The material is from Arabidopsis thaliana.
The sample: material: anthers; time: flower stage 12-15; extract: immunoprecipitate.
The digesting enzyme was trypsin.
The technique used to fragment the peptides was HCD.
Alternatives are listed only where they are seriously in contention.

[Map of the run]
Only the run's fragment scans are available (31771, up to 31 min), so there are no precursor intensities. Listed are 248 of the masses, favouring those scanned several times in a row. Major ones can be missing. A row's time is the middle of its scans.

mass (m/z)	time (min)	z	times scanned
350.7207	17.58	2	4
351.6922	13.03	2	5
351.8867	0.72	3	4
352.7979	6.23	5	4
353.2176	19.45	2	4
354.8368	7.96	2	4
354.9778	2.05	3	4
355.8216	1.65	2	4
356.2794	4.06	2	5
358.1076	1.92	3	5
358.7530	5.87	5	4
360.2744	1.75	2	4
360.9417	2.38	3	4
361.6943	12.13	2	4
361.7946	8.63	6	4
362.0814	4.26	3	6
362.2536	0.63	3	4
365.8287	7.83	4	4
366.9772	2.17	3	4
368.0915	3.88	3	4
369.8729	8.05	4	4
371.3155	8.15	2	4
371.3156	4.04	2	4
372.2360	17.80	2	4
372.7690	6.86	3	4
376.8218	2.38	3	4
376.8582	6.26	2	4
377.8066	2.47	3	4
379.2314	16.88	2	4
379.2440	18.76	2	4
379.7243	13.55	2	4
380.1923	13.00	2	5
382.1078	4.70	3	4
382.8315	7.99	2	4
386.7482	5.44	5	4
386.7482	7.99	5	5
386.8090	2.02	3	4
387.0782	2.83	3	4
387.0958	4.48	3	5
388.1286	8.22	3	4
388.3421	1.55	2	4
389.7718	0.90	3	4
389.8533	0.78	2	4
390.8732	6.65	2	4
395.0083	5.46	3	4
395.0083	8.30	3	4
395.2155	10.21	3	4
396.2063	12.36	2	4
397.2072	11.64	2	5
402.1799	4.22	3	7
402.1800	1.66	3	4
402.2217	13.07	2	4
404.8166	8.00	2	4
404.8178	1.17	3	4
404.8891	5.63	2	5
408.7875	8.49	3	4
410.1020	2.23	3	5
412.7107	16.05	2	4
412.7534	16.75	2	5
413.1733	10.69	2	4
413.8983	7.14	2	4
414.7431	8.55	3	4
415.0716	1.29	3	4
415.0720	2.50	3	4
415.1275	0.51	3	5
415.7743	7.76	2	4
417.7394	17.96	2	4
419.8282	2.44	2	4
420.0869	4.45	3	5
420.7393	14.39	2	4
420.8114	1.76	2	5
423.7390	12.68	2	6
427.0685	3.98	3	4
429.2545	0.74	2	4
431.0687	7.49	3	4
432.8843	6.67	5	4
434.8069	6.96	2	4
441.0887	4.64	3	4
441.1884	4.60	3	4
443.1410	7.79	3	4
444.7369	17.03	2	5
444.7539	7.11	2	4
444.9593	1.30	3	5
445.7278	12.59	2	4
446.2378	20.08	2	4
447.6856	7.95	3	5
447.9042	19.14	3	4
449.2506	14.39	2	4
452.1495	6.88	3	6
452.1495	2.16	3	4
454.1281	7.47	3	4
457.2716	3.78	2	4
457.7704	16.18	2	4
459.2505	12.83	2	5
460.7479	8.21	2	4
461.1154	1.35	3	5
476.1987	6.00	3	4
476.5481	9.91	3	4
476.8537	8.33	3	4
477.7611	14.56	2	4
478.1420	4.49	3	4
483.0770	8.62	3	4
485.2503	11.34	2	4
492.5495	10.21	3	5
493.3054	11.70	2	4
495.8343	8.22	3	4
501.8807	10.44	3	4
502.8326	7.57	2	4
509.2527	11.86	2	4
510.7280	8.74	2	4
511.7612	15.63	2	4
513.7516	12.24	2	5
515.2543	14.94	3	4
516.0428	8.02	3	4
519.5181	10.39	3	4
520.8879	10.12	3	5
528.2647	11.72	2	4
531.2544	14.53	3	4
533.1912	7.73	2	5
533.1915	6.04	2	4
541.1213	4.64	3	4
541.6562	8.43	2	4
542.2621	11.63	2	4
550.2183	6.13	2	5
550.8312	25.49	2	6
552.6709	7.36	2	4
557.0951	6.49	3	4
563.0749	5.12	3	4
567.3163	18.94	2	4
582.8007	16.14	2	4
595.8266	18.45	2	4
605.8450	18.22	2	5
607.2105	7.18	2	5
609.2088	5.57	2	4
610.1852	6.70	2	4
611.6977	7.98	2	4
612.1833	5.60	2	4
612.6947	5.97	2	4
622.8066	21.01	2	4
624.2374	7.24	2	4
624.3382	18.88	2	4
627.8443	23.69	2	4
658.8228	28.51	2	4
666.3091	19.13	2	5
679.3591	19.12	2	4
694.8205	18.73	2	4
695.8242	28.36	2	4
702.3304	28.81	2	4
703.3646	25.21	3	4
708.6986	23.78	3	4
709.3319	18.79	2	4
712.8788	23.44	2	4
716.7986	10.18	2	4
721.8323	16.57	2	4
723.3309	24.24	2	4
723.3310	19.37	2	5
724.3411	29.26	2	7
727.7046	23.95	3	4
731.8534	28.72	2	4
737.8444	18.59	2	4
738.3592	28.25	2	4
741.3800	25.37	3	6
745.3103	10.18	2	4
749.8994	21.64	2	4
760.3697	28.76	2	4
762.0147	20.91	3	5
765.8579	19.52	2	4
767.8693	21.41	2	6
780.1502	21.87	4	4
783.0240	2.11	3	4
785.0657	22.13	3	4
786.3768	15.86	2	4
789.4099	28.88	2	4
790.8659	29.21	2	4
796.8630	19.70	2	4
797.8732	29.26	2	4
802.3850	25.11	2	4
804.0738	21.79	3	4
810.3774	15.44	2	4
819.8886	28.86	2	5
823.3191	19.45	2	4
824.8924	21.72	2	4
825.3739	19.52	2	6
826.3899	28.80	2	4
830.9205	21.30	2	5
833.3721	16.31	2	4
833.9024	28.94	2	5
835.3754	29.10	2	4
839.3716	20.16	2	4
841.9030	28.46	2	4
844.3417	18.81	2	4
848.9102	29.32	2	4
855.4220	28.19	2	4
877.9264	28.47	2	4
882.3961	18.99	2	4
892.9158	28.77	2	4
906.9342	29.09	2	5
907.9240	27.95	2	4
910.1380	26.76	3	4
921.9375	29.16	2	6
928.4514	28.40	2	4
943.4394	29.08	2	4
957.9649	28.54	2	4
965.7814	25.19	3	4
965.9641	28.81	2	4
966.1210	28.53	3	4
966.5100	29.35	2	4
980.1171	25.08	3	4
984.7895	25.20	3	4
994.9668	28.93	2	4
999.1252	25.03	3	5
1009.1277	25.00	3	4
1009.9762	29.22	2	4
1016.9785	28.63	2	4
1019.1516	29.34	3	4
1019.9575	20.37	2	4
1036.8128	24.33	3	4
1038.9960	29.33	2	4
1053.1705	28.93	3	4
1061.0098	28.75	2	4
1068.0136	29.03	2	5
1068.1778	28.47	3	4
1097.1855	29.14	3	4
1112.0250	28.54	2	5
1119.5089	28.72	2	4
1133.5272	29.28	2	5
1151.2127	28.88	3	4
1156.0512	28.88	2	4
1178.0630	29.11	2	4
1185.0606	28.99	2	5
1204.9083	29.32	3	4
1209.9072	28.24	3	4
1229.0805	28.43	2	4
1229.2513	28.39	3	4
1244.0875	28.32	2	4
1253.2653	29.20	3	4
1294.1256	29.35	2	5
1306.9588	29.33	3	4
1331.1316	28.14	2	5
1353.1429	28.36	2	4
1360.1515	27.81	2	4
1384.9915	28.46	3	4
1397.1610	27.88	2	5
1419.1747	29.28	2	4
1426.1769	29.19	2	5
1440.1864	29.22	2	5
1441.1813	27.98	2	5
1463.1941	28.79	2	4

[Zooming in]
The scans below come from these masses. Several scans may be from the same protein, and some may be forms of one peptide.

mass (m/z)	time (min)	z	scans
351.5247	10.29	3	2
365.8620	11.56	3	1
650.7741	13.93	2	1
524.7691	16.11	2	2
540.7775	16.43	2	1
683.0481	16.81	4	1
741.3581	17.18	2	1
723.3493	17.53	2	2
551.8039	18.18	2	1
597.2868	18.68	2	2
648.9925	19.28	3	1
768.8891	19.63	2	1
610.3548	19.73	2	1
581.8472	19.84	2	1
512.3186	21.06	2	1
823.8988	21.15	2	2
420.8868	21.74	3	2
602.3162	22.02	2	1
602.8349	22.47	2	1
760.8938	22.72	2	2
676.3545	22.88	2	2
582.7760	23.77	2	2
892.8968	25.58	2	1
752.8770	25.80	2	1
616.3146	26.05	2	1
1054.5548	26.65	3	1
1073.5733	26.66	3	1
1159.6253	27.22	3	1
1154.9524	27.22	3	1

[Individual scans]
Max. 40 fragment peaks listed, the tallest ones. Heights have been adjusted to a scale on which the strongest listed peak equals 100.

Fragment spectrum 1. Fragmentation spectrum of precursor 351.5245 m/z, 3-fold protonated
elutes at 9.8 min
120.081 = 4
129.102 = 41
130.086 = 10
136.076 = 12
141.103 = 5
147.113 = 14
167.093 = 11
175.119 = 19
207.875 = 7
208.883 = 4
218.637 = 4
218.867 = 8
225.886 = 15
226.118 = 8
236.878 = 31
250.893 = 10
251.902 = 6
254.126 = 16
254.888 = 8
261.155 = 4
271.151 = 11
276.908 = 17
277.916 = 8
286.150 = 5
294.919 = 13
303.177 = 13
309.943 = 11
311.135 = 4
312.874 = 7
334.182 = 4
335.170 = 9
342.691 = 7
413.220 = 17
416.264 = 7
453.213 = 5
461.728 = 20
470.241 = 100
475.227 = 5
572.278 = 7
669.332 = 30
Sequences that fit:
1) LNRPPD[Carbamidomethyl]QR (fairly confident, 90%)
From: Large ribosomal subunit protein bL17c (RPL17, Q9M385)
Peak labels: 175.12 -> y1; 271.15 -> internal NR; 286.15 -> y2-17; 303.18 -> y2; 335.17 -> y5^2+; 413.22 -> y6^2+; 461.73 -> y7-17^2+; 470.24 -> y7^2+; 475.23 -> y3; 572.28 -> y4; 669.33 -> y5

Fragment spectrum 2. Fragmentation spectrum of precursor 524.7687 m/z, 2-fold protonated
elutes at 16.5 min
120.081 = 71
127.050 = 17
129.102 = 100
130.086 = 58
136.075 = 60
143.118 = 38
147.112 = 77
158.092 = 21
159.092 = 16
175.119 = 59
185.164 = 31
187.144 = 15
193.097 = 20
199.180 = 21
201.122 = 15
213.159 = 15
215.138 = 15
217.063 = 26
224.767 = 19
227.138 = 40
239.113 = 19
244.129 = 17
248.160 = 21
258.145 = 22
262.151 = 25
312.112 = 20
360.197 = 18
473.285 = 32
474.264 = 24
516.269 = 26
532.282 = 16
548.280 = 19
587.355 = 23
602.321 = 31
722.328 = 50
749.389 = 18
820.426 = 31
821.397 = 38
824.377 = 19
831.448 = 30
Sequences that fit:
1) LVD[Carbamidomethyl]FSPGEK (doubtful, 20%)
2) [Carbamidomethyl]-LVDFSPGEK (doubtful, 10%)
3) IGGVMIMGDR (doubtful, 10%)
4) LVDFSPGE[Carbamidomethyl]K (doubtful, 5%)
From: Eukaryotic translation initiation factor 3 subunit B (TIF3B1, Q9C5Z1), if the peptide is right
Peak labels (best match): 120.08 -> immonium F; 129.10 -> y1-18; 130.09 -> y1-17; 147.11 -> y1; 185.16 -> a2; 213.16 -> b2; 258.15 -> y2-18; 532.28 -> b4

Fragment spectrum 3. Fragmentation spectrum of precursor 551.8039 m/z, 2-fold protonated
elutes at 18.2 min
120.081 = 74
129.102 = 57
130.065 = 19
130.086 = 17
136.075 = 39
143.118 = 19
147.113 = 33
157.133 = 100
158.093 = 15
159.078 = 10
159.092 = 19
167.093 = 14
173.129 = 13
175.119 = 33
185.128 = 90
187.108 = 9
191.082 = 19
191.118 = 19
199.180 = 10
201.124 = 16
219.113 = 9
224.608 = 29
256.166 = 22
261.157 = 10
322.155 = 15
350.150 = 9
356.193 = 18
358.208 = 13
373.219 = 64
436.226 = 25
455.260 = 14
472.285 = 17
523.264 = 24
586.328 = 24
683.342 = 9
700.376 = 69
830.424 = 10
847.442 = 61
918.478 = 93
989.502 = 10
Sequences that fit:
1) ALAFNNVPTR (confident, 99%)
From: Branched-chain-amino-acid aminotransferase-like protein 2 (At5g27410, Q9ASR4)
Peak labels: 120.08 -> immonium F; 157.13 -> a2; 158.09 -> y1-17; 175.12 -> y1; 185.13 -> b2; 191.12 -> internal AF-28; 219.11 -> internal AF; 256.17 -> b3; 356.19 -> y3-17; 373.22 -> y3; 455.26 -> y4-17; 472.29 -> y4; 586.33 -> y5; 683.34 -> y6-17; 700.38 -> y6; 830.42 -> y7-17; 847.44 -> y7; 918.48 -> y8

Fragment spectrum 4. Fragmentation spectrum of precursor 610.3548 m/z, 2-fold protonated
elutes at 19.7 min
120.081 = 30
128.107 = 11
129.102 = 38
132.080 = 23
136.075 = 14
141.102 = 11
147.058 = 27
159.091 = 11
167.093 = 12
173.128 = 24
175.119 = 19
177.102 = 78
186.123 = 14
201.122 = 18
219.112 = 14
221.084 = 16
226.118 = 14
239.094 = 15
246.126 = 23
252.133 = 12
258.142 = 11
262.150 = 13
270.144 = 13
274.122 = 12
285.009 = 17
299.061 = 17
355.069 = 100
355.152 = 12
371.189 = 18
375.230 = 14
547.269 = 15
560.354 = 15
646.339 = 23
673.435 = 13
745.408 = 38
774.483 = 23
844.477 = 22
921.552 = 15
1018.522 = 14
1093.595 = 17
Sequences that fit: not identified

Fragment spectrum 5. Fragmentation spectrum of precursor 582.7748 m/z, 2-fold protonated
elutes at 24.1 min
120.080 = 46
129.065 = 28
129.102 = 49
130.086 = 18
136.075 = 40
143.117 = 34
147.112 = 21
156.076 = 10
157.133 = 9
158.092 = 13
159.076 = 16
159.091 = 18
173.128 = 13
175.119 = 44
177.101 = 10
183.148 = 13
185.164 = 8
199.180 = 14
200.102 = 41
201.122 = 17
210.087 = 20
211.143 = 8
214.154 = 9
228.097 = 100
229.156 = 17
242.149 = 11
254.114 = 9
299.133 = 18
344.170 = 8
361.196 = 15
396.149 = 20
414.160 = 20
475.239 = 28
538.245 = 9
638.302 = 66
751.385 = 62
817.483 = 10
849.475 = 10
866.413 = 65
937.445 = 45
Sequences that fit:
1) [Formyl]-AQADLYNWR (fairly confident, 85%)
From: Phosphoserine aminotransferase 1, chloroplastic (PSAT1, Q96255)
Peak labels: 136.08 -> immonium Y; 158.09 -> y1-17; 159.09 -> immonium W; 175.12 -> y1; 200.10 -> a2; 210.09 -> b2-18; 228.10 -> b2; 299.13 -> b3; 344.17 -> y2-17; 361.20 -> y2; 396.15 -> b4-18; 414.16 -> b4; 475.24 -> y3; 638.30 -> y4; 751.39 -> y5; 866.41 -> y6; 937.45 -> y7

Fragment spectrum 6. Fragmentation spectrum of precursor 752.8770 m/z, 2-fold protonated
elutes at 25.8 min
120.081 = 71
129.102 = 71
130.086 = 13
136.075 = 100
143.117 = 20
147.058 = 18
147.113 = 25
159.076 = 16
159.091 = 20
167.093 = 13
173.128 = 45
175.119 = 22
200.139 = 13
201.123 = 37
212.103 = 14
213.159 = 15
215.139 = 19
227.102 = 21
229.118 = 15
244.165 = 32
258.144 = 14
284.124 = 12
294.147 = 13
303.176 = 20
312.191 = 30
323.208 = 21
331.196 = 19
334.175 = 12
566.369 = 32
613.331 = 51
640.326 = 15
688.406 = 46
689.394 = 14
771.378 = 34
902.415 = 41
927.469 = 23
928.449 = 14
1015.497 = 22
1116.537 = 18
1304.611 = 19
Sequences that fit:
1) SLSTTLMYSFAQR (confident, 99%)
From: Branched-chain-amino-acid aminotransferase-like protein 2 (At5g27410, Q9ASR4)
Peak labels: 120.08 -> immonium F; 136.08 -> immonium Y; 173.13 -> a2; 175.12 -> y1; 201.12 -> b2; 215.14 -> internal TL; 303.18 -> y2; 771.38 -> y6; 902.42 -> y7; 1015.50 -> y8; 1116.54 -> y9; 1304.61 -> y11

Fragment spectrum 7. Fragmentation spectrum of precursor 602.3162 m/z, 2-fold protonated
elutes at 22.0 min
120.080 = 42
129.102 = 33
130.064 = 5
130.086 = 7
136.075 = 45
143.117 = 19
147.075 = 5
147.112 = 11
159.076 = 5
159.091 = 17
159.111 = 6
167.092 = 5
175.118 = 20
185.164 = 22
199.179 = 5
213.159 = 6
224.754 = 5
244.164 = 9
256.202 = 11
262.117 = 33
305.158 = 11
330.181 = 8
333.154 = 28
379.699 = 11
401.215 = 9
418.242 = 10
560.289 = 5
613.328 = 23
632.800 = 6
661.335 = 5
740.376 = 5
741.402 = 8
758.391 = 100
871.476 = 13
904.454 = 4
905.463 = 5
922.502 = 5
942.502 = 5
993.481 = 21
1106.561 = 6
Sequences that fit:
1) GGFALPTFTHR (confident, 99%)
From: Pathogenesis-related thaumatin superfamily protein (At2g28790, A0A1P8B068)
Peak labels: 120.08 -> immonium F; 175.12 -> y1; 262.12 -> b3; 305.16 -> a4; 333.15 -> b4; 379.70 -> y6^2+; 560.29 -> y4; 661.34 -> y5; 740.38 -> y6-18; 758.39 -> y6; 871.48 -> y7; 942.50 -> y8

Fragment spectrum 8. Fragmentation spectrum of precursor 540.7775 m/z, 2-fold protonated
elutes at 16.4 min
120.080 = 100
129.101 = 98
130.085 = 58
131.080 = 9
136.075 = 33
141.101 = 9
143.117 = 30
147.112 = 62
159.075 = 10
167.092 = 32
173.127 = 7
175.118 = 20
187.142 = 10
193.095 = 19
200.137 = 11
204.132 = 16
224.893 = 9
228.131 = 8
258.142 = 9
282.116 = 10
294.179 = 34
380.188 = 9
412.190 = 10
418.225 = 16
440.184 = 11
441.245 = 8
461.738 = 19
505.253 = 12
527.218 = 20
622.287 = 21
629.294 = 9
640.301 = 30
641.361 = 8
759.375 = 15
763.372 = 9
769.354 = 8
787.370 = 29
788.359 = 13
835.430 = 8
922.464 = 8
Sequences that fit:
1) ASSH[Carbamidomethyl]SLFFK (fairly confident, 90%)
From: Pathogenesis-related thaumatin superfamily protein (At2g28790, A0A1P8B068)
Peak labels: 120.08 -> immonium F; 129.10 -> y1-18; 130.09 -> y1-17; 131.08 -> a2; 147.11 -> y1; 159.08 -> b2; 282.12 -> internal SH[Carbamidomethyl]; 294.18 -> y2; 412.19 -> a4; 418.23 -> y6^2+; 440.18 -> b4; 441.25 -> y3; 461.74 -> y7^2+; 505.25 -> y8^2+; 527.22 -> b5; 622.29 -> b6-18; 640.30 -> b6; 641.36 -> y5; 759.38 -> a7; 769.35 -> b7-18; 787.37 -> b7; 835.43 -> y6; 922.46 -> y7

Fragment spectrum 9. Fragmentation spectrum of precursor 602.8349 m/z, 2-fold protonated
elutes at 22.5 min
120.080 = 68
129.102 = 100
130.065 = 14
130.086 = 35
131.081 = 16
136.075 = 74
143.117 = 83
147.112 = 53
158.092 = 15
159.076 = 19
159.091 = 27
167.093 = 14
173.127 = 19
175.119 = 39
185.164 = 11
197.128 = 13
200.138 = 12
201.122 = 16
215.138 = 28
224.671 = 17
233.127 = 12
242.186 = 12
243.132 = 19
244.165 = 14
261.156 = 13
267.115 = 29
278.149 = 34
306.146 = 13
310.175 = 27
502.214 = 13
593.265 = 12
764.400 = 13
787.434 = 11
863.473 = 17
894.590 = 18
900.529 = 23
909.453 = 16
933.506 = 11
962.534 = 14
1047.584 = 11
Sequences that fit:
1) EIVSIVC[Carbamidomethyl]GSLK (fairly confident, 90%)
From: Probable protein phosphatase 2C 62 (At4g33500, Q93V88)
Peak labels: 129.10 -> y1-18; 130.09 -> y1-17; 147.11 -> y1; 215.14 -> a2; 242.19 -> y2-18; 243.13 -> b2; 863.47 -> y8; 962.53 -> y9

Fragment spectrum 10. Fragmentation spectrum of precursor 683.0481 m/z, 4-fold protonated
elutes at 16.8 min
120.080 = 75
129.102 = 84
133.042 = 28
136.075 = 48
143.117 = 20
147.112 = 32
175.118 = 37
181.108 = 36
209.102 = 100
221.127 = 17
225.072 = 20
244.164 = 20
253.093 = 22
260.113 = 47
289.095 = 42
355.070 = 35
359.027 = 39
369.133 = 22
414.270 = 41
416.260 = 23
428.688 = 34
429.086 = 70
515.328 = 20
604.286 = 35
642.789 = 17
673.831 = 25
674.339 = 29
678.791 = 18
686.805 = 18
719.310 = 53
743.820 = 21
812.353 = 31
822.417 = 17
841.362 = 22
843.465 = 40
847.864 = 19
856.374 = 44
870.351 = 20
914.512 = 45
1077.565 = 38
Sequences that fit:
1) HAC[Carbamidomethyl]PSSFTFAHDSPSLMHDC[Propionamide]ASPR (doubtful, 35%)
From: Pathogenesis-related thaumatin superfamily protein (At2g28790, A0A1P8B068), if the peptide is right
Peak labels: 120.08 -> immonium F; 133.04 -> immonium C(cam); 175.12 -> y1; 181.11 -> a2; 209.10 -> b2; 253.09 -> internal HD; 369.13 -> b3; 428.69 -> y7^2+; 604.29 -> y5; 642.79 -> y11^2+; 678.79 -> p-17^4+; 719.31 -> y6; 743.82 -> y13^2+; 812.35 -> y14^2+; 847.86 -> y15^2+; 856.37 -> y7; 870.35 -> b8-18

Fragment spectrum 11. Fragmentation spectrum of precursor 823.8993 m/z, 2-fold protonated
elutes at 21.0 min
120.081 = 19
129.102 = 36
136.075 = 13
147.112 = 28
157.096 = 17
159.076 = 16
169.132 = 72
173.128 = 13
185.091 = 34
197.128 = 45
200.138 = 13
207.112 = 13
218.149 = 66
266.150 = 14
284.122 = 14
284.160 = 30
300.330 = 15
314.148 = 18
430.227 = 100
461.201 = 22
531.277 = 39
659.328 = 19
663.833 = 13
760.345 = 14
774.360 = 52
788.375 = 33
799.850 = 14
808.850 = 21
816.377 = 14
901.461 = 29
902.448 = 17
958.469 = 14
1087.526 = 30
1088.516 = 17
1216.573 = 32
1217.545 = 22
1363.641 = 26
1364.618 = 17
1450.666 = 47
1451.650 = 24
Sequences that fit:
1) VPSFEE[Carbamidomethyl]LEQTPDAK (leaning, 70%)
From: Phosphoserine aminotransferase 1, chloroplastic (PSAT1, Q96255), if the peptide is right
Peak labels: 120.08 -> immonium F; 129.10 -> y1-18; 147.11 -> y1; 157.10 -> internal PS-28; 169.13 -> a2; 185.09 -> internal PS; 197.13 -> b2; 200.14 -> y2-18; 218.15 -> y2; 266.15 -> b3-18; 284.12 -> internal PDA; 284.16 -> b3; 430.23 -> y4; 461.20 -> internal PSFE; 531.28 -> y5; 659.33 -> y6; 760.35 -> internal PSFEE[Carbamidomethyl]L; 774.36 -> y13^2+; 788.38 -> y7; 901.46 -> y8; 1087.53 -> y9; 1216.57 -> y10; 1363.64 -> y11; 1450.67 -> y12

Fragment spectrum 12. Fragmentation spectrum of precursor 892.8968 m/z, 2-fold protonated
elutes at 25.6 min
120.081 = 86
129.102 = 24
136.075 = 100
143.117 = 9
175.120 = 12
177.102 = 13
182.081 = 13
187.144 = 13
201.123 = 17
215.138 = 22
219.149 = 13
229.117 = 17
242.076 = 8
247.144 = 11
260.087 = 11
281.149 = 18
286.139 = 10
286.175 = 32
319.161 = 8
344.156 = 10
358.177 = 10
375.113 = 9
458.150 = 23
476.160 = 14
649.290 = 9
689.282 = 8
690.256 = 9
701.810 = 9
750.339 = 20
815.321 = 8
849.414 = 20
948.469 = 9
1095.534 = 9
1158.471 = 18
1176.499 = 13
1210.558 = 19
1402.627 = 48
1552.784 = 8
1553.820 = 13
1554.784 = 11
Sequences that fit:
1) [Carbamidomethyl]-SDDTVDFVVTGSWGDK (doubtful, 30%)
2) SD[Carbamidomethyl]DTVDFVVTGSWGDK (doubtful, 5%)
The site of the modification is ambiguous.
From: Phosphoserine aminotransferase 1, chloroplastic (PSAT1, Q96255), if the peptide is right
Peak labels (best match): 120.08 -> immonium F; 129.10 -> y1-18; 242.08 -> b2-18; 260.09 -> b2; 319.16 -> y3; 375.11 -> b3; 458.15 -> b4-18; 476.16 -> b4; 649.29 -> y6; 690.26 -> b6; 750.34 -> y7; 849.41 -> y8; 948.47 -> y9; 1095.53 -> y10; 1210.56 -> y11

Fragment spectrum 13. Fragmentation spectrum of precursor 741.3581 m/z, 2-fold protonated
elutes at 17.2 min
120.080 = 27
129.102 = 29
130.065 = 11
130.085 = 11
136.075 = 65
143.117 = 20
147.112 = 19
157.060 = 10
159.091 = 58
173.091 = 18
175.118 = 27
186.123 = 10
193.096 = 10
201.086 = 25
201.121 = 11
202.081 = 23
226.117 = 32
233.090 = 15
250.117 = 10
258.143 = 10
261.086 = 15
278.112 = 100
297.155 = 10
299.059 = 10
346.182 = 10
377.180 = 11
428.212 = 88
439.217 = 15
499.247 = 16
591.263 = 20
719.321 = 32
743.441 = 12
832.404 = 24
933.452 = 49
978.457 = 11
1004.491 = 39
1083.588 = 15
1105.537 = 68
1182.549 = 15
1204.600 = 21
Sequences that fit:
1) YNVTATLQC[Propionamide]AGNR (leaning, 75%)
From: Sulfite oxidase (SOX, Q9S850), if the peptide is right
Peak labels: 136.08 -> immonium Y; 173.09 -> internal TA; 175.12 -> y1; 201.12 -> internal VT; 250.12 -> a2; 261.09 -> b2-17; 278.11 -> b2; 346.18 -> y3; 377.18 -> b3; 591.26 -> y5; 719.32 -> y6; 832.40 -> y7; 933.45 -> y8; 1004.49 -> y9; 1105.54 -> y10; 1204.60 -> y11

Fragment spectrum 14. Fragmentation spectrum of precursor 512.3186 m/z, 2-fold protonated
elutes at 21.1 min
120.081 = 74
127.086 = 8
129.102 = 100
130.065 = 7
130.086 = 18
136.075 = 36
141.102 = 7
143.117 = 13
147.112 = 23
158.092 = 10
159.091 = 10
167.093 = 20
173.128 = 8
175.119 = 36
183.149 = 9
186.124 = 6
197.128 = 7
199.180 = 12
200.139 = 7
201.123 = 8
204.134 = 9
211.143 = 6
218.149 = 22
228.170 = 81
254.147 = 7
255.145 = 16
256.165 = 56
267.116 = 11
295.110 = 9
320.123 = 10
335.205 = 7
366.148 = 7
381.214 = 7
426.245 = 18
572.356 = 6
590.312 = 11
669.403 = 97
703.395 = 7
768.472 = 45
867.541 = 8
Sequences that fit:
1) [Carbamidomethyl]-VVVPGVIGAR (fairly confident, 85%)
From: Sulfite oxidase (SOX, Q9S850)
Peak labels: 129.10 -> a1; 158.09 -> y1-17; 175.12 -> y1; 197.13 -> internal VP; 228.17 -> a2; 254.15 -> internal VPG; 256.17 -> b2; 335.21 -> y7^2+; 572.36 -> y6; 669.40 -> y7; 768.47 -> y8; 867.54 -> y9

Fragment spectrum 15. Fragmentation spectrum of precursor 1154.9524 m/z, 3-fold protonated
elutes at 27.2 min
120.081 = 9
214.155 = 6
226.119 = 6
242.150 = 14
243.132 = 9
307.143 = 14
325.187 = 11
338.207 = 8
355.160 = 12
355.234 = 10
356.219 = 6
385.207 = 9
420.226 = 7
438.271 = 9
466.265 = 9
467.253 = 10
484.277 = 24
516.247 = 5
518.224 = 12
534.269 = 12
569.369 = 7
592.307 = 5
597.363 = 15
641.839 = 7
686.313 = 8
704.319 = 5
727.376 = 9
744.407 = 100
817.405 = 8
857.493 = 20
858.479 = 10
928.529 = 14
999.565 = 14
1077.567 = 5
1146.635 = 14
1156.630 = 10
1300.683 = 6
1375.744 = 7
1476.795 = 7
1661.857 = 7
Sequences that fit:
1) QLLEIPQEYSVLFLQGGATTQFAALPLNLC[Carbamidomethyl]K (confident, 99%)
From: Phosphoserine aminotransferase 1, chloroplastic (PSAT1, Q96255)
Peak labels: 120.08 -> immonium F; 214.16 -> a2; 226.12 -> internal PQ; 242.15 -> b2; 243.13 -> internal LE; 307.14 -> y2; 325.19 -> internal PLN; 338.21 -> b3-17; 355.16 -> internal PQE; 355.23 -> b3; 356.22 -> internal LLE; 420.23 -> y3; 438.27 -> internal LPLN; 466.27 -> b4-18; 467.25 -> b4-17; 484.28 -> b4; 518.22 -> internal PQEY; 534.27 -> y4; 569.37 -> a5; 597.36 -> b5; 727.38 -> y6-17; 744.41 -> y6; 857.49 -> y7; 928.53 -> y8; 999.57 -> y9; 1146.64 -> y10; 1300.68 -> b11; 1375.74 -> y12; 1476.80 -> y13; 1661.86 -> y16

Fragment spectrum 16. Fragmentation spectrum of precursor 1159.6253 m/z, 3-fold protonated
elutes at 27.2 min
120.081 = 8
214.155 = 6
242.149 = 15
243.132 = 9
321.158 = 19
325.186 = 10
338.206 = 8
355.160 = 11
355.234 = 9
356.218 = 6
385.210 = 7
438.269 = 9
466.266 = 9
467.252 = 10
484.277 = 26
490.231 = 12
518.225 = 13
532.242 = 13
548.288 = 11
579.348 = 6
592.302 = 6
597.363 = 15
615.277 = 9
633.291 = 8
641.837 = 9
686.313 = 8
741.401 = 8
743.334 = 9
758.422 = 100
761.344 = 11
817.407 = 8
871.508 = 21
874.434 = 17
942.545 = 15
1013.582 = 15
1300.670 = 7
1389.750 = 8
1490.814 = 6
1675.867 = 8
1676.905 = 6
Sequences that fit:
1) QLLEIPQEYSVLFLQGGATTQFAALPLNLC[Propionamide]K (tentative, 40%)
From: Phosphoserine aminotransferase 1, chloroplastic (PSAT1, Q96255), if the peptide is right
Peak labels: 120.08 -> immonium F; 214.16 -> a2; 242.15 -> b2; 243.13 -> internal LE; 321.16 -> y2; 325.19 -> internal PLN; 338.21 -> b3-17; 355.16 -> internal PQE; 355.23 -> b3; 356.22 -> internal LLE; 438.27 -> internal LPLN; 466.27 -> b4-18; 467.25 -> b4-17; 484.28 -> b4; 518.23 -> internal PQEY; 548.29 -> y4; 579.35 -> b5-18; 597.36 -> b5; 741.40 -> y6-17; 758.42 -> y6; 871.51 -> y7; 942.55 -> y8; 1013.58 -> y9; 1300.67 -> b11; 1389.75 -> y12; 1490.81 -> y13; 1675.87 -> y16

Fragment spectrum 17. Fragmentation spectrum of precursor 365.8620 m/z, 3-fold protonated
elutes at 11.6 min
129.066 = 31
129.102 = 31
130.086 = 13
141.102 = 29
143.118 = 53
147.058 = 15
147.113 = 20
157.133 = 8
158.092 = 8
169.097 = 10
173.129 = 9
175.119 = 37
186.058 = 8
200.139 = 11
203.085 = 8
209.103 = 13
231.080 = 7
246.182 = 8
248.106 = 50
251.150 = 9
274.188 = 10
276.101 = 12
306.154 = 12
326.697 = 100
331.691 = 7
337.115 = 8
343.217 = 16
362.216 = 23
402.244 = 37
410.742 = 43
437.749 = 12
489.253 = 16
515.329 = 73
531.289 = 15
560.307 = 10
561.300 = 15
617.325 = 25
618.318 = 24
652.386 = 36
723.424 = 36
Sequences that fit:
1) TC[Propionamide]PAHLQVR (leaning, 75%)
From: Pathogenesis-related thaumatin superfamily protein (At2g28790, A0A1P8B068), if the peptide is right
Peak labels: 141.10 -> internal PA-28; 158.09 -> y1-17; 169.10 -> internal PA; 175.12 -> y1; 209.10 -> internal AH; 248.11 -> a2; 251.15 -> internal HL; 274.19 -> y2; 276.10 -> b2; 306.15 -> internal PAH; 326.70 -> y5^2+; 362.22 -> y6^2+; 402.24 -> y3; 410.74 -> y7^2+; 489.25 -> y8-17^2+; 515.33 -> y4; 652.39 -> y5; 723.42 -> y6

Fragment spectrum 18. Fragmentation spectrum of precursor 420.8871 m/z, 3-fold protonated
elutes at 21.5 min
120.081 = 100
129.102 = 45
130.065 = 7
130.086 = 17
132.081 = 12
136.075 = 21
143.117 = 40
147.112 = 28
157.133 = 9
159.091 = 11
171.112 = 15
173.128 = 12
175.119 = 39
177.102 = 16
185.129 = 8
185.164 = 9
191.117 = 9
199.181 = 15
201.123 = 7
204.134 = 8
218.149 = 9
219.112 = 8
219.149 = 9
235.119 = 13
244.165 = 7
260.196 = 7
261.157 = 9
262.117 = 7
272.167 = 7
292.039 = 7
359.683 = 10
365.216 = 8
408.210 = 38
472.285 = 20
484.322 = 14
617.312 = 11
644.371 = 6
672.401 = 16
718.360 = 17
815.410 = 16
Relative to scan 7, this peptide measures about 57.02 Da heavier. Shared peaks include scan 7's b3 and y1. Moved by the same mass, divided by the ion's charge: that scan's y4 to 617.31, y5 to 718.36, y6 to 815.41, y6^2+ to 408.21.
Sequences that fit:
1) GGFALPTFTH[Carbamidomethyl]R (leaning, 70%)
From: Pathogenesis-related thaumatin superfamily protein (At2g28790, A0A1P8B068), if the peptide is right
Peak labels: 120.08 -> immonium F; 175.12 -> y1; 262.12 -> b3; 359.68 -> y5^2+; 408.21 -> y6^2+; 617.31 -> y4; 718.36 -> y5; 815.41 -> y6

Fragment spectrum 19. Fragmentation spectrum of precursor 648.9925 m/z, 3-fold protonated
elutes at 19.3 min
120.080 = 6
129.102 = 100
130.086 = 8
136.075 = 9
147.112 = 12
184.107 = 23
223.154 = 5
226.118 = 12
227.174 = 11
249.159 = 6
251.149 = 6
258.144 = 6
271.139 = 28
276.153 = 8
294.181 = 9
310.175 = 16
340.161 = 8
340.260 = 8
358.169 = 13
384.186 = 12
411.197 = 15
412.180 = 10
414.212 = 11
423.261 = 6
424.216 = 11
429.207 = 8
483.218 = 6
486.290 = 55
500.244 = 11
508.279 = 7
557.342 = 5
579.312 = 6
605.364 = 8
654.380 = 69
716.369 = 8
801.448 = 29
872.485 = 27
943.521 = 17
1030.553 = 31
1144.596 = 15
Sequences that fit:
1) YLHIC[Propionamide]ANETIHGVEFK (doubtful, 35%)
From: Phosphoserine aminotransferase 1, chloroplastic (PSAT1, Q96255) (or a close relative), if the peptide is right
Peak labels: 120.08 -> immonium F; 129.10 -> y1-18; 130.09 -> y1-17; 136.08 -> immonium Y; 147.11 -> y1; 249.16 -> a2; 294.18 -> y2; 414.21 -> b3; 579.31 -> y5; 716.37 -> y6

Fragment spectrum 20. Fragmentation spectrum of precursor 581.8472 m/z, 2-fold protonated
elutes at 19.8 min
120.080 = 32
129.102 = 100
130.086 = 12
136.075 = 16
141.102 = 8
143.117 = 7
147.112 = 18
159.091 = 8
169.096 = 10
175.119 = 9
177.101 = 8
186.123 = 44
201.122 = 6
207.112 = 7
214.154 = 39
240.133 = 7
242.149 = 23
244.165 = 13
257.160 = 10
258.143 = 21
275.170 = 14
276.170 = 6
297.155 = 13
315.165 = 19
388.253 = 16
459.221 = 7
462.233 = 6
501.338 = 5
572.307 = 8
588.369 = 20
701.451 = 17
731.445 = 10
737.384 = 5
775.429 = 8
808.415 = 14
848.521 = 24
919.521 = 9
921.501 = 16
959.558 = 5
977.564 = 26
Sequences that fit:
1) GKEFLSIIQK (confident, 99%)
From: Phosphoserine aminotransferase 1, chloroplastic (PSAT1, Q96255) (or a close relative)
Peak labels: 120.08 -> immonium F; 129.10 -> y1-18; 130.09 -> y1-17; 147.11 -> y1; 169.10 -> b2-17; 186.12 -> b2; 201.12 -> internal LS; 214.15 -> internal IQ-28; 242.15 -> internal IQ; 257.16 -> y2-18; 258.14 -> y2-17; 275.17 -> y2; 297.16 -> b3-18; 315.17 -> b3; 388.25 -> y3; 462.23 -> b4; 501.34 -> y4; 588.37 -> y5; 701.45 -> y6; 775.43 -> b7; 848.52 -> y7; 959.56 -> y8-18; 977.56 -> y8

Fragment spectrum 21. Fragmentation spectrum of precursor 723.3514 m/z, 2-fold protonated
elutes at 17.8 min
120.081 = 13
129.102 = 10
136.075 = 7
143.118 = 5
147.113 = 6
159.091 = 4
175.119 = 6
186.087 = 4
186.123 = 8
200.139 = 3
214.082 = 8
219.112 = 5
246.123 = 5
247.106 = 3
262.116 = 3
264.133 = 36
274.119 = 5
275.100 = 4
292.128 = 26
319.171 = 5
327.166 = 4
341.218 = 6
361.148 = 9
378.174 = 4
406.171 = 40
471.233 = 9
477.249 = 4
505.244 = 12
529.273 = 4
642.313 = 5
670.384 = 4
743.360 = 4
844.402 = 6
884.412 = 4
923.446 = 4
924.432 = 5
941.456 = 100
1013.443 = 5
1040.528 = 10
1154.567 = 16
Sequences that fit:
1) [Carbamidomethyl]-SFNVPTTHWSGR (leaning, 70%)
From: Pathogenesis-related thaumatin superfamily protein (At2g28790, A0A1P8B068), if the peptide is right
Peak labels: 120.08 -> immonium F; 159.09 -> immonium W; 175.12 -> y1; 262.12 -> internal FN; 264.13 -> a2; 274.12 -> b2-18; 292.13 -> b2; 319.17 -> y3; 378.17 -> a3; 406.17 -> b3; 471.23 -> b8^2+; 477.25 -> a4; 505.24 -> b4; 642.31 -> y5; 743.36 -> y6; 844.40 -> y7; 923.45 -> b8-18; 924.43 -> b8-17; 941.46 -> b8; 1040.53 -> y9; 1154.57 -> y10

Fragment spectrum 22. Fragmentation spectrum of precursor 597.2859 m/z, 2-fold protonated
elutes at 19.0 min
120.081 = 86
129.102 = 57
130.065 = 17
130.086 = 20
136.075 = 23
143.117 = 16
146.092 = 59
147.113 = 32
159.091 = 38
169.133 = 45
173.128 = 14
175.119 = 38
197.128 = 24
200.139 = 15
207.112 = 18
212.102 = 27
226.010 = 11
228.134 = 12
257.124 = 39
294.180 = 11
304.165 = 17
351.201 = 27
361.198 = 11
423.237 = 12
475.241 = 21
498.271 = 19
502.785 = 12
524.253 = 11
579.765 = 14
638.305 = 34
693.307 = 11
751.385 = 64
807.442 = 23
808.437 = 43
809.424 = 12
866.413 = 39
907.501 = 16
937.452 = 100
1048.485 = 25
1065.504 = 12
Against scan 5, this peptide measures about 29.02 Da heavier. Shared peaks include scan 5's y1, y2, y3, y4, y5, y6 and y7. Shifted by that mass: that scan's b2 to 257.12.
Sequences that fit:
1) [Carbamidomethyl]-AQADLYNWR (fairly confident, 85%)
From: Phosphoserine aminotransferase 1, chloroplastic (PSAT1, Q96255)
Peak labels: 136.08 -> immonium Y; 159.09 -> immonium W; 175.12 -> y1; 257.12 -> b2; 361.20 -> y2; 475.24 -> y3; 524.25 -> y8-18^2+; 638.31 -> y4; 751.39 -> y5; 866.41 -> y6; 937.45 -> y7; 1048.49 -> y8-17; 1065.50 -> y8

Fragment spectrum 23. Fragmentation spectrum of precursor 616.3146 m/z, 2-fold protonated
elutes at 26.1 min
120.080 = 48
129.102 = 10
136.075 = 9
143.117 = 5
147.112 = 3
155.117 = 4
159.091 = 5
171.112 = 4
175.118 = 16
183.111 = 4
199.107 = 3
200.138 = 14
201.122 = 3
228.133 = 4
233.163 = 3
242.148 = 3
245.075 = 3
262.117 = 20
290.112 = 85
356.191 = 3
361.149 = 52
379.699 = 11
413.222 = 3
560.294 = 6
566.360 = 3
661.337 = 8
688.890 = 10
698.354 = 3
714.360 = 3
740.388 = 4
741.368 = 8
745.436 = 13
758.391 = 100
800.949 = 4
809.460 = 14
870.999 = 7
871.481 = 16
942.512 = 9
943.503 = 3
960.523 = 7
Relative to scan 7, the neutral mass is about 28.00 Da heavier. Recurring here: scan 7's y1, y4, y5, y6, y6^2+, y7 and y8. Shifted by that mass: scan 7's b3 to 290.11, b4 to 361.15.
Sequences that fit:
1) [Formyl]-GGFALPTFTHR (fairly confident, 90%)
From: Pathogenesis-related thaumatin superfamily protein (At2g28790, A0A1P8B068)
Peak labels: 120.08 -> immonium F; 171.11 -> internal PT-28; 175.12 -> y1; 199.11 -> internal PT; 262.12 -> a3; 290.11 -> b3; 361.15 -> b4; 379.70 -> y6^2+; 413.22 -> y3; 560.29 -> y4; 661.34 -> y5; 741.37 -> y6-17; 758.39 -> y6; 871.48 -> y7; 942.51 -> y8

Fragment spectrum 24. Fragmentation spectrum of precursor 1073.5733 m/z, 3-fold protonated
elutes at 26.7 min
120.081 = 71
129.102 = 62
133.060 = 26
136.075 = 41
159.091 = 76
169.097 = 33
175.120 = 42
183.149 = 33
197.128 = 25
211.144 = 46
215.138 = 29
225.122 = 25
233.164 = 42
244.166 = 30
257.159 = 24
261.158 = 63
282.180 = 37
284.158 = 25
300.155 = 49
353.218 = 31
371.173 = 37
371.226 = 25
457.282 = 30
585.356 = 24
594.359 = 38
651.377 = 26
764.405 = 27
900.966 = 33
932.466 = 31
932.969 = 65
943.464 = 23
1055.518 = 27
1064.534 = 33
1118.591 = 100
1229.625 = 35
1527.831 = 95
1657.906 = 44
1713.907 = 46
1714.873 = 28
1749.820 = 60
Sequences that fit:
1) LFLTVVNNC[Carbamidomethyl]PFTVWPAIQPNAGH[Carbamidomethyl]PVLEK (doubtful, 35%)
From: Pathogenesis-related thaumatin superfamily protein (At2g28790, A0A1P8B068), if the peptide is right
Peak labels: 120.08 -> immonium F; 129.10 -> y1-18; 159.09 -> immonium W; 233.16 -> a2; 261.16 -> b2; 282.18 -> internal PAI; 371.23 -> y3-18; 457.28 -> b4-18; 585.36 -> y5; 764.41 -> y14^2+; 1118.59 -> y10; 1229.63 -> y11-17; 1527.83 -> y14; 1713.91 -> y15

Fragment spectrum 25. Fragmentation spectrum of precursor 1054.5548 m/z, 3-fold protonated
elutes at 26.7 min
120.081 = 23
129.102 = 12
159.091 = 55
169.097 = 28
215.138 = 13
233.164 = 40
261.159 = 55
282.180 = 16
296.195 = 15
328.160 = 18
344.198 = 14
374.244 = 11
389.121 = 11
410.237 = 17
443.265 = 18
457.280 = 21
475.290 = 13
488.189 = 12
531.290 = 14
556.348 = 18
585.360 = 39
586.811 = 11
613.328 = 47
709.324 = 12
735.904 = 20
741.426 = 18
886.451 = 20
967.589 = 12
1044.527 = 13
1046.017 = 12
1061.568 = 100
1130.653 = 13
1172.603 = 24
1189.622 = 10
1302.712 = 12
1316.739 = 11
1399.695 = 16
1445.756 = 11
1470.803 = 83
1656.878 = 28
Sequences that fit:
1) LFLTVVNNC[Carbamidomethyl]PFTVWPAIQPNAGHPVLEK (fairly confident, 90%)
From: Pathogenesis-related thaumatin superfamily protein (At2g28790, A0A1P8B068)
Peak labels: 120.08 -> immonium F; 129.10 -> y1-18; 159.09 -> immonium W; 169.10 -> internal PA; 215.14 -> internal LT; 233.16 -> a2; 261.16 -> b2; 282.18 -> internal PAI; 328.16 -> internal VNN; 374.24 -> b3; 389.12 -> internal NNC[Carbamidomethyl]; 410.24 -> internal PAIQ; 457.28 -> b4-18; 475.29 -> b4; 488.19 -> internal VNNC[Carbamidomethyl]; 531.29 -> y10^2+; 556.35 -> b5-18; 585.36 -> y5; 586.81 -> y11-17^2+; 735.90 -> y14^2+; 1044.53 -> b9-17; 1061.57 -> y10; 1172.60 -> y11-17; 1189.62 -> y11; 1302.71 -> y12; 1470.80 -> y14; 1656.88 -> y15

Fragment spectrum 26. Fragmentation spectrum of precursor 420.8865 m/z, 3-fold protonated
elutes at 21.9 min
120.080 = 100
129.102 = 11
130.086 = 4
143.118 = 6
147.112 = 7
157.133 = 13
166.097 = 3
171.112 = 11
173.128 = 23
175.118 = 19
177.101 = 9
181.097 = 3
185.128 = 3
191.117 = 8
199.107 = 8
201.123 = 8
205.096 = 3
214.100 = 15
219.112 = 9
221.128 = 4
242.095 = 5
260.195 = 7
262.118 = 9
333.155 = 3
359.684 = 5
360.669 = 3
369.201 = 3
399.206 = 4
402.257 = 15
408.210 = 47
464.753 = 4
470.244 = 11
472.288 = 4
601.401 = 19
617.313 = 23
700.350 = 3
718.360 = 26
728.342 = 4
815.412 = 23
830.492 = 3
Relative to scan 7, this peptide measures about 57.02 Da heavier. Shared peaks include scan 7's b3, b4 and y1. Shifted by that mass, divided by the ion's charge: scan 7's y4 to 617.31, y5 to 718.36, y6 to 815.41, y6^2+ to 408.21.
Sequences that fit:
1) GGFALPTFTH[Carbamidomethyl]R (fairly confident, 90%)
From: Pathogenesis-related thaumatin superfamily protein (At2g28790, A0A1P8B068)
Peak labels: 120.08 -> immonium F; 157.13 -> internal AL-28; 171.11 -> internal PT-28; 175.12 -> y1; 177.10 -> internal GF-28; 181.10 -> internal PT-18; 185.13 -> internal AL; 191.12 -> internal FA-28; 199.11 -> internal PT; 205.10 -> internal GF; 219.11 -> internal FA; 262.12 -> b3; 333.16 -> b4; 359.68 -> y5^2+; 369.20 -> y2; 399.21 -> y6-18^2+; 408.21 -> y6^2+; 464.75 -> y7^2+; 470.24 -> y3; 617.31 -> y4; 700.35 -> y5-18; 718.36 -> y5; 815.41 -> y6

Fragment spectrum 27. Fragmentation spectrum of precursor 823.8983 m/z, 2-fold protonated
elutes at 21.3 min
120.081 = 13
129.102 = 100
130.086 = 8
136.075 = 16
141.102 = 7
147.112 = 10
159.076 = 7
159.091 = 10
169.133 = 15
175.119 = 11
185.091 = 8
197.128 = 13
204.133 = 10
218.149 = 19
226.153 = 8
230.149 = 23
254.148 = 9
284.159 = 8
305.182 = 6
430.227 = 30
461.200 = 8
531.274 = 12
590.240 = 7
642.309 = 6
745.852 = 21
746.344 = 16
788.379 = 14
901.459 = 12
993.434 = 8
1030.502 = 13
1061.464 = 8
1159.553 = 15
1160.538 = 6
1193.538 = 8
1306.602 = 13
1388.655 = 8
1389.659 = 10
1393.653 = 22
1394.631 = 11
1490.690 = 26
Sequences that fit:
1) [Carbamidomethyl]-VPSFEELEQTPDAK (fairly confident, 85%)
From: Phosphoserine aminotransferase 1, chloroplastic (PSAT1, Q96255)
Peak labels: 120.08 -> immonium F; 129.10 -> a1; 130.09 -> y1-17; 147.11 -> y1; 185.09 -> internal PS; 218.15 -> y2; 226.15 -> a2; 254.15 -> b2; 430.23 -> y4; 461.20 -> internal PSFE; 531.27 -> y5; 590.24 -> internal PSFEE; 642.31 -> y6-17; 745.85 -> y13^2+; 788.38 -> y7; 901.46 -> y8; 1030.50 -> y9; 1159.55 -> y10; 1306.60 -> y11; 1393.65 -> y12; 1490.69 -> y13

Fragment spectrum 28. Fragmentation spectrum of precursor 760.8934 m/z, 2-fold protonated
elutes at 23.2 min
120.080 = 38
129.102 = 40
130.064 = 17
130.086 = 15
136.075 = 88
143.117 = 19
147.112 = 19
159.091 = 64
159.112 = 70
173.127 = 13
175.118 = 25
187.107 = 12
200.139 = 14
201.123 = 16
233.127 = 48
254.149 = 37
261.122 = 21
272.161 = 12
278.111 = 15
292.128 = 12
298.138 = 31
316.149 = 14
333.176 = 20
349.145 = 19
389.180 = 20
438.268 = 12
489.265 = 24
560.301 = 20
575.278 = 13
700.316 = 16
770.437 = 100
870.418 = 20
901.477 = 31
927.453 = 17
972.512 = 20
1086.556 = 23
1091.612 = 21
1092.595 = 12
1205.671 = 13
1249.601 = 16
Sequences that fit:
1) ASIYNAMPLAGVE[Carbamidomethyl]K (fairly confident, 90%)
From: Phosphoserine aminotransferase 1, chloroplastic (PSAT1, Q96255) (or a close relative)
Peak labels: 129.10 -> y1-18; 130.09 -> y1-17; 136.08 -> immonium Y; 147.11 -> y1; 173.13 -> internal SI-28; 201.12 -> internal SI; 254.15 -> b3-18; 272.16 -> b3; 278.11 -> internal YN; 316.15 -> y2-17; 333.18 -> y2; 438.27 -> internal PLAGV; 489.27 -> y4; 560.30 -> y5; 770.44 -> y7; 901.48 -> y8; 972.51 -> y9; 1086.56 -> y10

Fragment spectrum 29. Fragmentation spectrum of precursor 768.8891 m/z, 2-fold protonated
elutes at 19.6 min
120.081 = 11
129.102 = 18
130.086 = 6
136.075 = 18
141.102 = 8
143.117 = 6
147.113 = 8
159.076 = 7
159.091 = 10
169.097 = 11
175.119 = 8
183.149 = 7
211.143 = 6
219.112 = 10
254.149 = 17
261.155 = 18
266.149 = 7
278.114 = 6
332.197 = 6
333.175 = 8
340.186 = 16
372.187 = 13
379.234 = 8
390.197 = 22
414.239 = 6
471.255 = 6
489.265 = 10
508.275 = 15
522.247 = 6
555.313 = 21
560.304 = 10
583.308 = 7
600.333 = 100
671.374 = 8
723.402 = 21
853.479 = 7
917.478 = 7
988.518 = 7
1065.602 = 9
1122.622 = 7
Relative to scan 28, this peptide measures about 15.99 Da heavier. Recurring here: that scan's y1, y2, y4 and y5. Moved by the same mass: scan 28's y8 to 917.48, y9 to 988.52.
Sequences that fit:
1) ASIYNAM[Oxidation]PLAGVE[Carbamidomethyl]K (fairly confident, 90%)
From: Phosphoserine aminotransferase 1, chloroplastic (PSAT1, Q96255) (or a close relative)
Peak labels: 129.10 -> y1-18; 130.09 -> y1-17; 136.08 -> immonium Y; 147.11 -> y1; 159.08 -> b2; 254.15 -> b3-18; 333.18 -> y2; 414.24 -> y3-18; 471.26 -> y4-18; 489.27 -> y4; 560.30 -> y5; 853.48 -> y8-64; 917.48 -> y8; 988.52 -> y9

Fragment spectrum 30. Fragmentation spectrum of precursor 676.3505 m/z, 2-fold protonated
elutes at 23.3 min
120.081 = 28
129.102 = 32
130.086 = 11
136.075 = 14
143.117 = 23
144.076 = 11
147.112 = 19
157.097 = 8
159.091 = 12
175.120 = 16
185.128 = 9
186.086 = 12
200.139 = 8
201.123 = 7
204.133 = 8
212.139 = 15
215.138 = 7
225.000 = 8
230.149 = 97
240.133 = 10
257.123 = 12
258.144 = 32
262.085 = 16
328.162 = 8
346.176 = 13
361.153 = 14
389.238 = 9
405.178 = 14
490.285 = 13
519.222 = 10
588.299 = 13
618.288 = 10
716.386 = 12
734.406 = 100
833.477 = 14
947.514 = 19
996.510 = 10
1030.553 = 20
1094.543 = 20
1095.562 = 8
Sequences that fit:
1) [Carbamidomethyl]-SLM[Oxidation]NVPFTLEK (leaning, 70%)
From: Phosphoserine aminotransferase 1, chloroplastic (PSAT1, Q96255) (or a close relative), if the peptide is right
Peak labels: 120.08 -> immonium F; 129.10 -> y1-18; 130.09 -> y1-17; 147.11 -> y1; 215.14 -> internal TL; 230.15 -> a2; 240.13 -> b2-18; 258.14 -> b2; 262.09 -> internal M[Oxidation]N; 328.16 -> internal PFT-18; 346.18 -> internal PFT; 361.15 -> internal M[Oxidation]NV; 389.24 -> y3; 405.18 -> b3; 490.29 -> y4; 519.22 -> b4; 588.30 -> internal PFTLE; 618.29 -> b5; 734.41 -> y6; 833.48 -> y7; 947.51 -> y8; 1030.55 -> y9-64; 1094.54 -> y9

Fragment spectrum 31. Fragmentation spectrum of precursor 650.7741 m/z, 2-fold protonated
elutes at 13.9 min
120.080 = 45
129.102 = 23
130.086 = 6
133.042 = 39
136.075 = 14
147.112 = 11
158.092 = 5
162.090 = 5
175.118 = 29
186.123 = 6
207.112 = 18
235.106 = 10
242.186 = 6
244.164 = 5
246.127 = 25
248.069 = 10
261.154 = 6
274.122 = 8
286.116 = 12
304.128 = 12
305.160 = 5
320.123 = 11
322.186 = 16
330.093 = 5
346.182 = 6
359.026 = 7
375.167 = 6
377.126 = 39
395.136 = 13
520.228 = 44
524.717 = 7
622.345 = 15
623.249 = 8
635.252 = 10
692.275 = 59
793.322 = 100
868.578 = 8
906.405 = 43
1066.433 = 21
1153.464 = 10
Sequences that fit:
1) FSC[Carbamidomethyl]LTGDC[Propionamide]GNR (fairly confident, 90%)
From: Pathogenesis-related thaumatin superfamily protein (At2g28790, A0A1P8B068)
Peak labels: 120.08 -> immonium F; 133.04 -> immonium C(cam); 158.09 -> y1-17; 175.12 -> y1; 207.11 -> a2; 235.11 -> b2; 246.13 -> internal C[Carbamidomethyl]L-28; 248.07 -> internal SC[Carbamidomethyl]; 274.12 -> internal C[Carbamidomethyl]L; 346.18 -> y3; 375.17 -> internal C[Carbamidomethyl]LT; 377.13 -> b3-18; 395.14 -> b3; 520.23 -> y4; 524.72 -> y9-18^2+; 635.25 -> y5; 692.28 -> y6; 793.32 -> y7; 906.41 -> y8; 1066.43 -> y9; 1153.46 -> y10

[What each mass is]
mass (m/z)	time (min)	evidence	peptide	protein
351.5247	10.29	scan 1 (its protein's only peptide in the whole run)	LNRPPD[Carbamidomethyl]QR	RPL17 (rests on one peptide)
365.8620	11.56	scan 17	TC[Propionamide]PAHLQVR (uncertain)	Pathogenesis-related thaumatin superfamily protein (A0A1P8B068), if the peptide is right
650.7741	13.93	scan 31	FSC[Carbamidomethyl]LTGDC[Propionamide]GNR	Pathogenesis-related thaumatin superfamily protein (A0A1P8B068)
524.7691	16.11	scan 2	LVD[Carbamidomethyl]FSPGEK (only a guess)	TIF3B1, if the peptide is right
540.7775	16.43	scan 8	ASSH[Carbamidomethyl]SLFFK	Pathogenesis-related thaumatin superfamily protein (A0A1P8B068)
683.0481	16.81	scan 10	HAC[Carbamidomethyl]PSSFTFAHDSPSLMHDC[Propionamide]ASPR (only a guess)	Pathogenesis-related thaumatin superfamily protein (A0A1P8B068), if the peptide is right
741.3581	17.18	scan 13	YNVTATLQC[Propionamide]AGNR (uncertain)	SOX, if the peptide is right
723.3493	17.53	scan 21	[Carbamidomethyl]-SFNVPTTHWSGR (uncertain)	Pathogenesis-related thaumatin superfamily protein (A0A1P8B068), if the peptide is right
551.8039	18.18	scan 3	ALAFNNVPTR	At5g27410
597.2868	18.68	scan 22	[Carbamidomethyl]-AQADLYNWR	PSAT1
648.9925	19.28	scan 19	YLHIC[Propionamide]ANETIHGVEFK (only a guess)	PSAT1 (or a close relative), if the peptide is right
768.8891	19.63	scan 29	ASIYNAM[Oxidation]PLAGVE[Carbamidomethyl]K	PSAT1 (or a close relative)
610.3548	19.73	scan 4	not assigned	-
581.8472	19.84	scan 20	GKEFLSIIQK	PSAT1 (or a close relative)
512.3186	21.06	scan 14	[Carbamidomethyl]-VVVPGVIGAR	SOX
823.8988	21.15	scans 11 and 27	[Carbamidomethyl]-VPSFEELEQTPDAK	PSAT1
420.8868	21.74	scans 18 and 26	GGFALPTFTH[Carbamidomethyl]R	Pathogenesis-related thaumatin superfamily protein (A0A1P8B068)
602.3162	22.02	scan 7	GGFALPTFTHR	Pathogenesis-related thaumatin superfamily protein (A0A1P8B068)
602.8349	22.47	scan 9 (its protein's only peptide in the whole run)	EIVSIVC[Carbamidomethyl]GSLK	At4g33500 (rests on one peptide)
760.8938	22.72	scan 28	ASIYNAMPLAGVE[Carbamidomethyl]K	PSAT1 (or a close relative)
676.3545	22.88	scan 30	[Carbamidomethyl]-SLM[Oxidation]NVPFTLEK (uncertain)	PSAT1 (or a close relative), if the peptide is right
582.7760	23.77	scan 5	[Formyl]-AQADLYNWR	PSAT1
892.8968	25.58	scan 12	[Carbamidomethyl]-SDDTVDFVVTGSWGDK (only a guess)	PSAT1, if the peptide is right
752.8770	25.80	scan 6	SLSTTLMYSFAQR	At5g27410
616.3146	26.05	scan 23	[Formyl]-GGFALPTFTHR	Pathogenesis-related thaumatin superfamily protein (A0A1P8B068)
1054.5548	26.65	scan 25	LFLTVVNNC[Carbamidomethyl]PFTVWPAIQPNAGHPVLEK	Pathogenesis-related thaumatin superfamily protein (A0A1P8B068)
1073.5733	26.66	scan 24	LFLTVVNNC[Carbamidomethyl]PFTVWPAIQPNAGH[Carbamidomethyl]PVLEK (only a guess)	Pathogenesis-related thaumatin superfamily protein (A0A1P8B068), if the peptide is right
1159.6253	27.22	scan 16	QLLEIPQEYSVLFLQGGATTQFAALPLNLC[Propionamide]K (only a guess)	PSAT1, if the peptide is right
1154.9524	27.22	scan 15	QLLEIPQEYSVLFLQGGATTQFAALPLNLC[Carbamidomethyl]K	PSAT1

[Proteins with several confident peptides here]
- Scans 3 and 6: 2 peptides of Branched-chain-amino-acid aminotransferase-like protein 2 (At5g27410, Q9ASR4). These scans cover residues 12-24 and 315-324 of its 559 residues.
- Scans 5, 15, 20, 22, 27, 28 and 29: 5 peptides of Phosphoserine aminotransferase 1, chloroplastic (PSAT1, Q96255). These scans cover residues 91-99, 112-121, 128-158, 199-212 and 404-417 of its 430 residues. 2 of the peptides could also come from a close relative. Scans 11, 12, 16, 19 and 30 may belong here too.
- Scans 7, 8, 23, 25, 26 and 31: 4 peptides of Pathogenesis-related thaumatin superfamily protein (At2g28790, A0A1P8B068). These scans cover residues 52-90, 116-126 and 234-242 of its 274 residues. Scans 10, 17, 18, 21 and 24 may belong here too.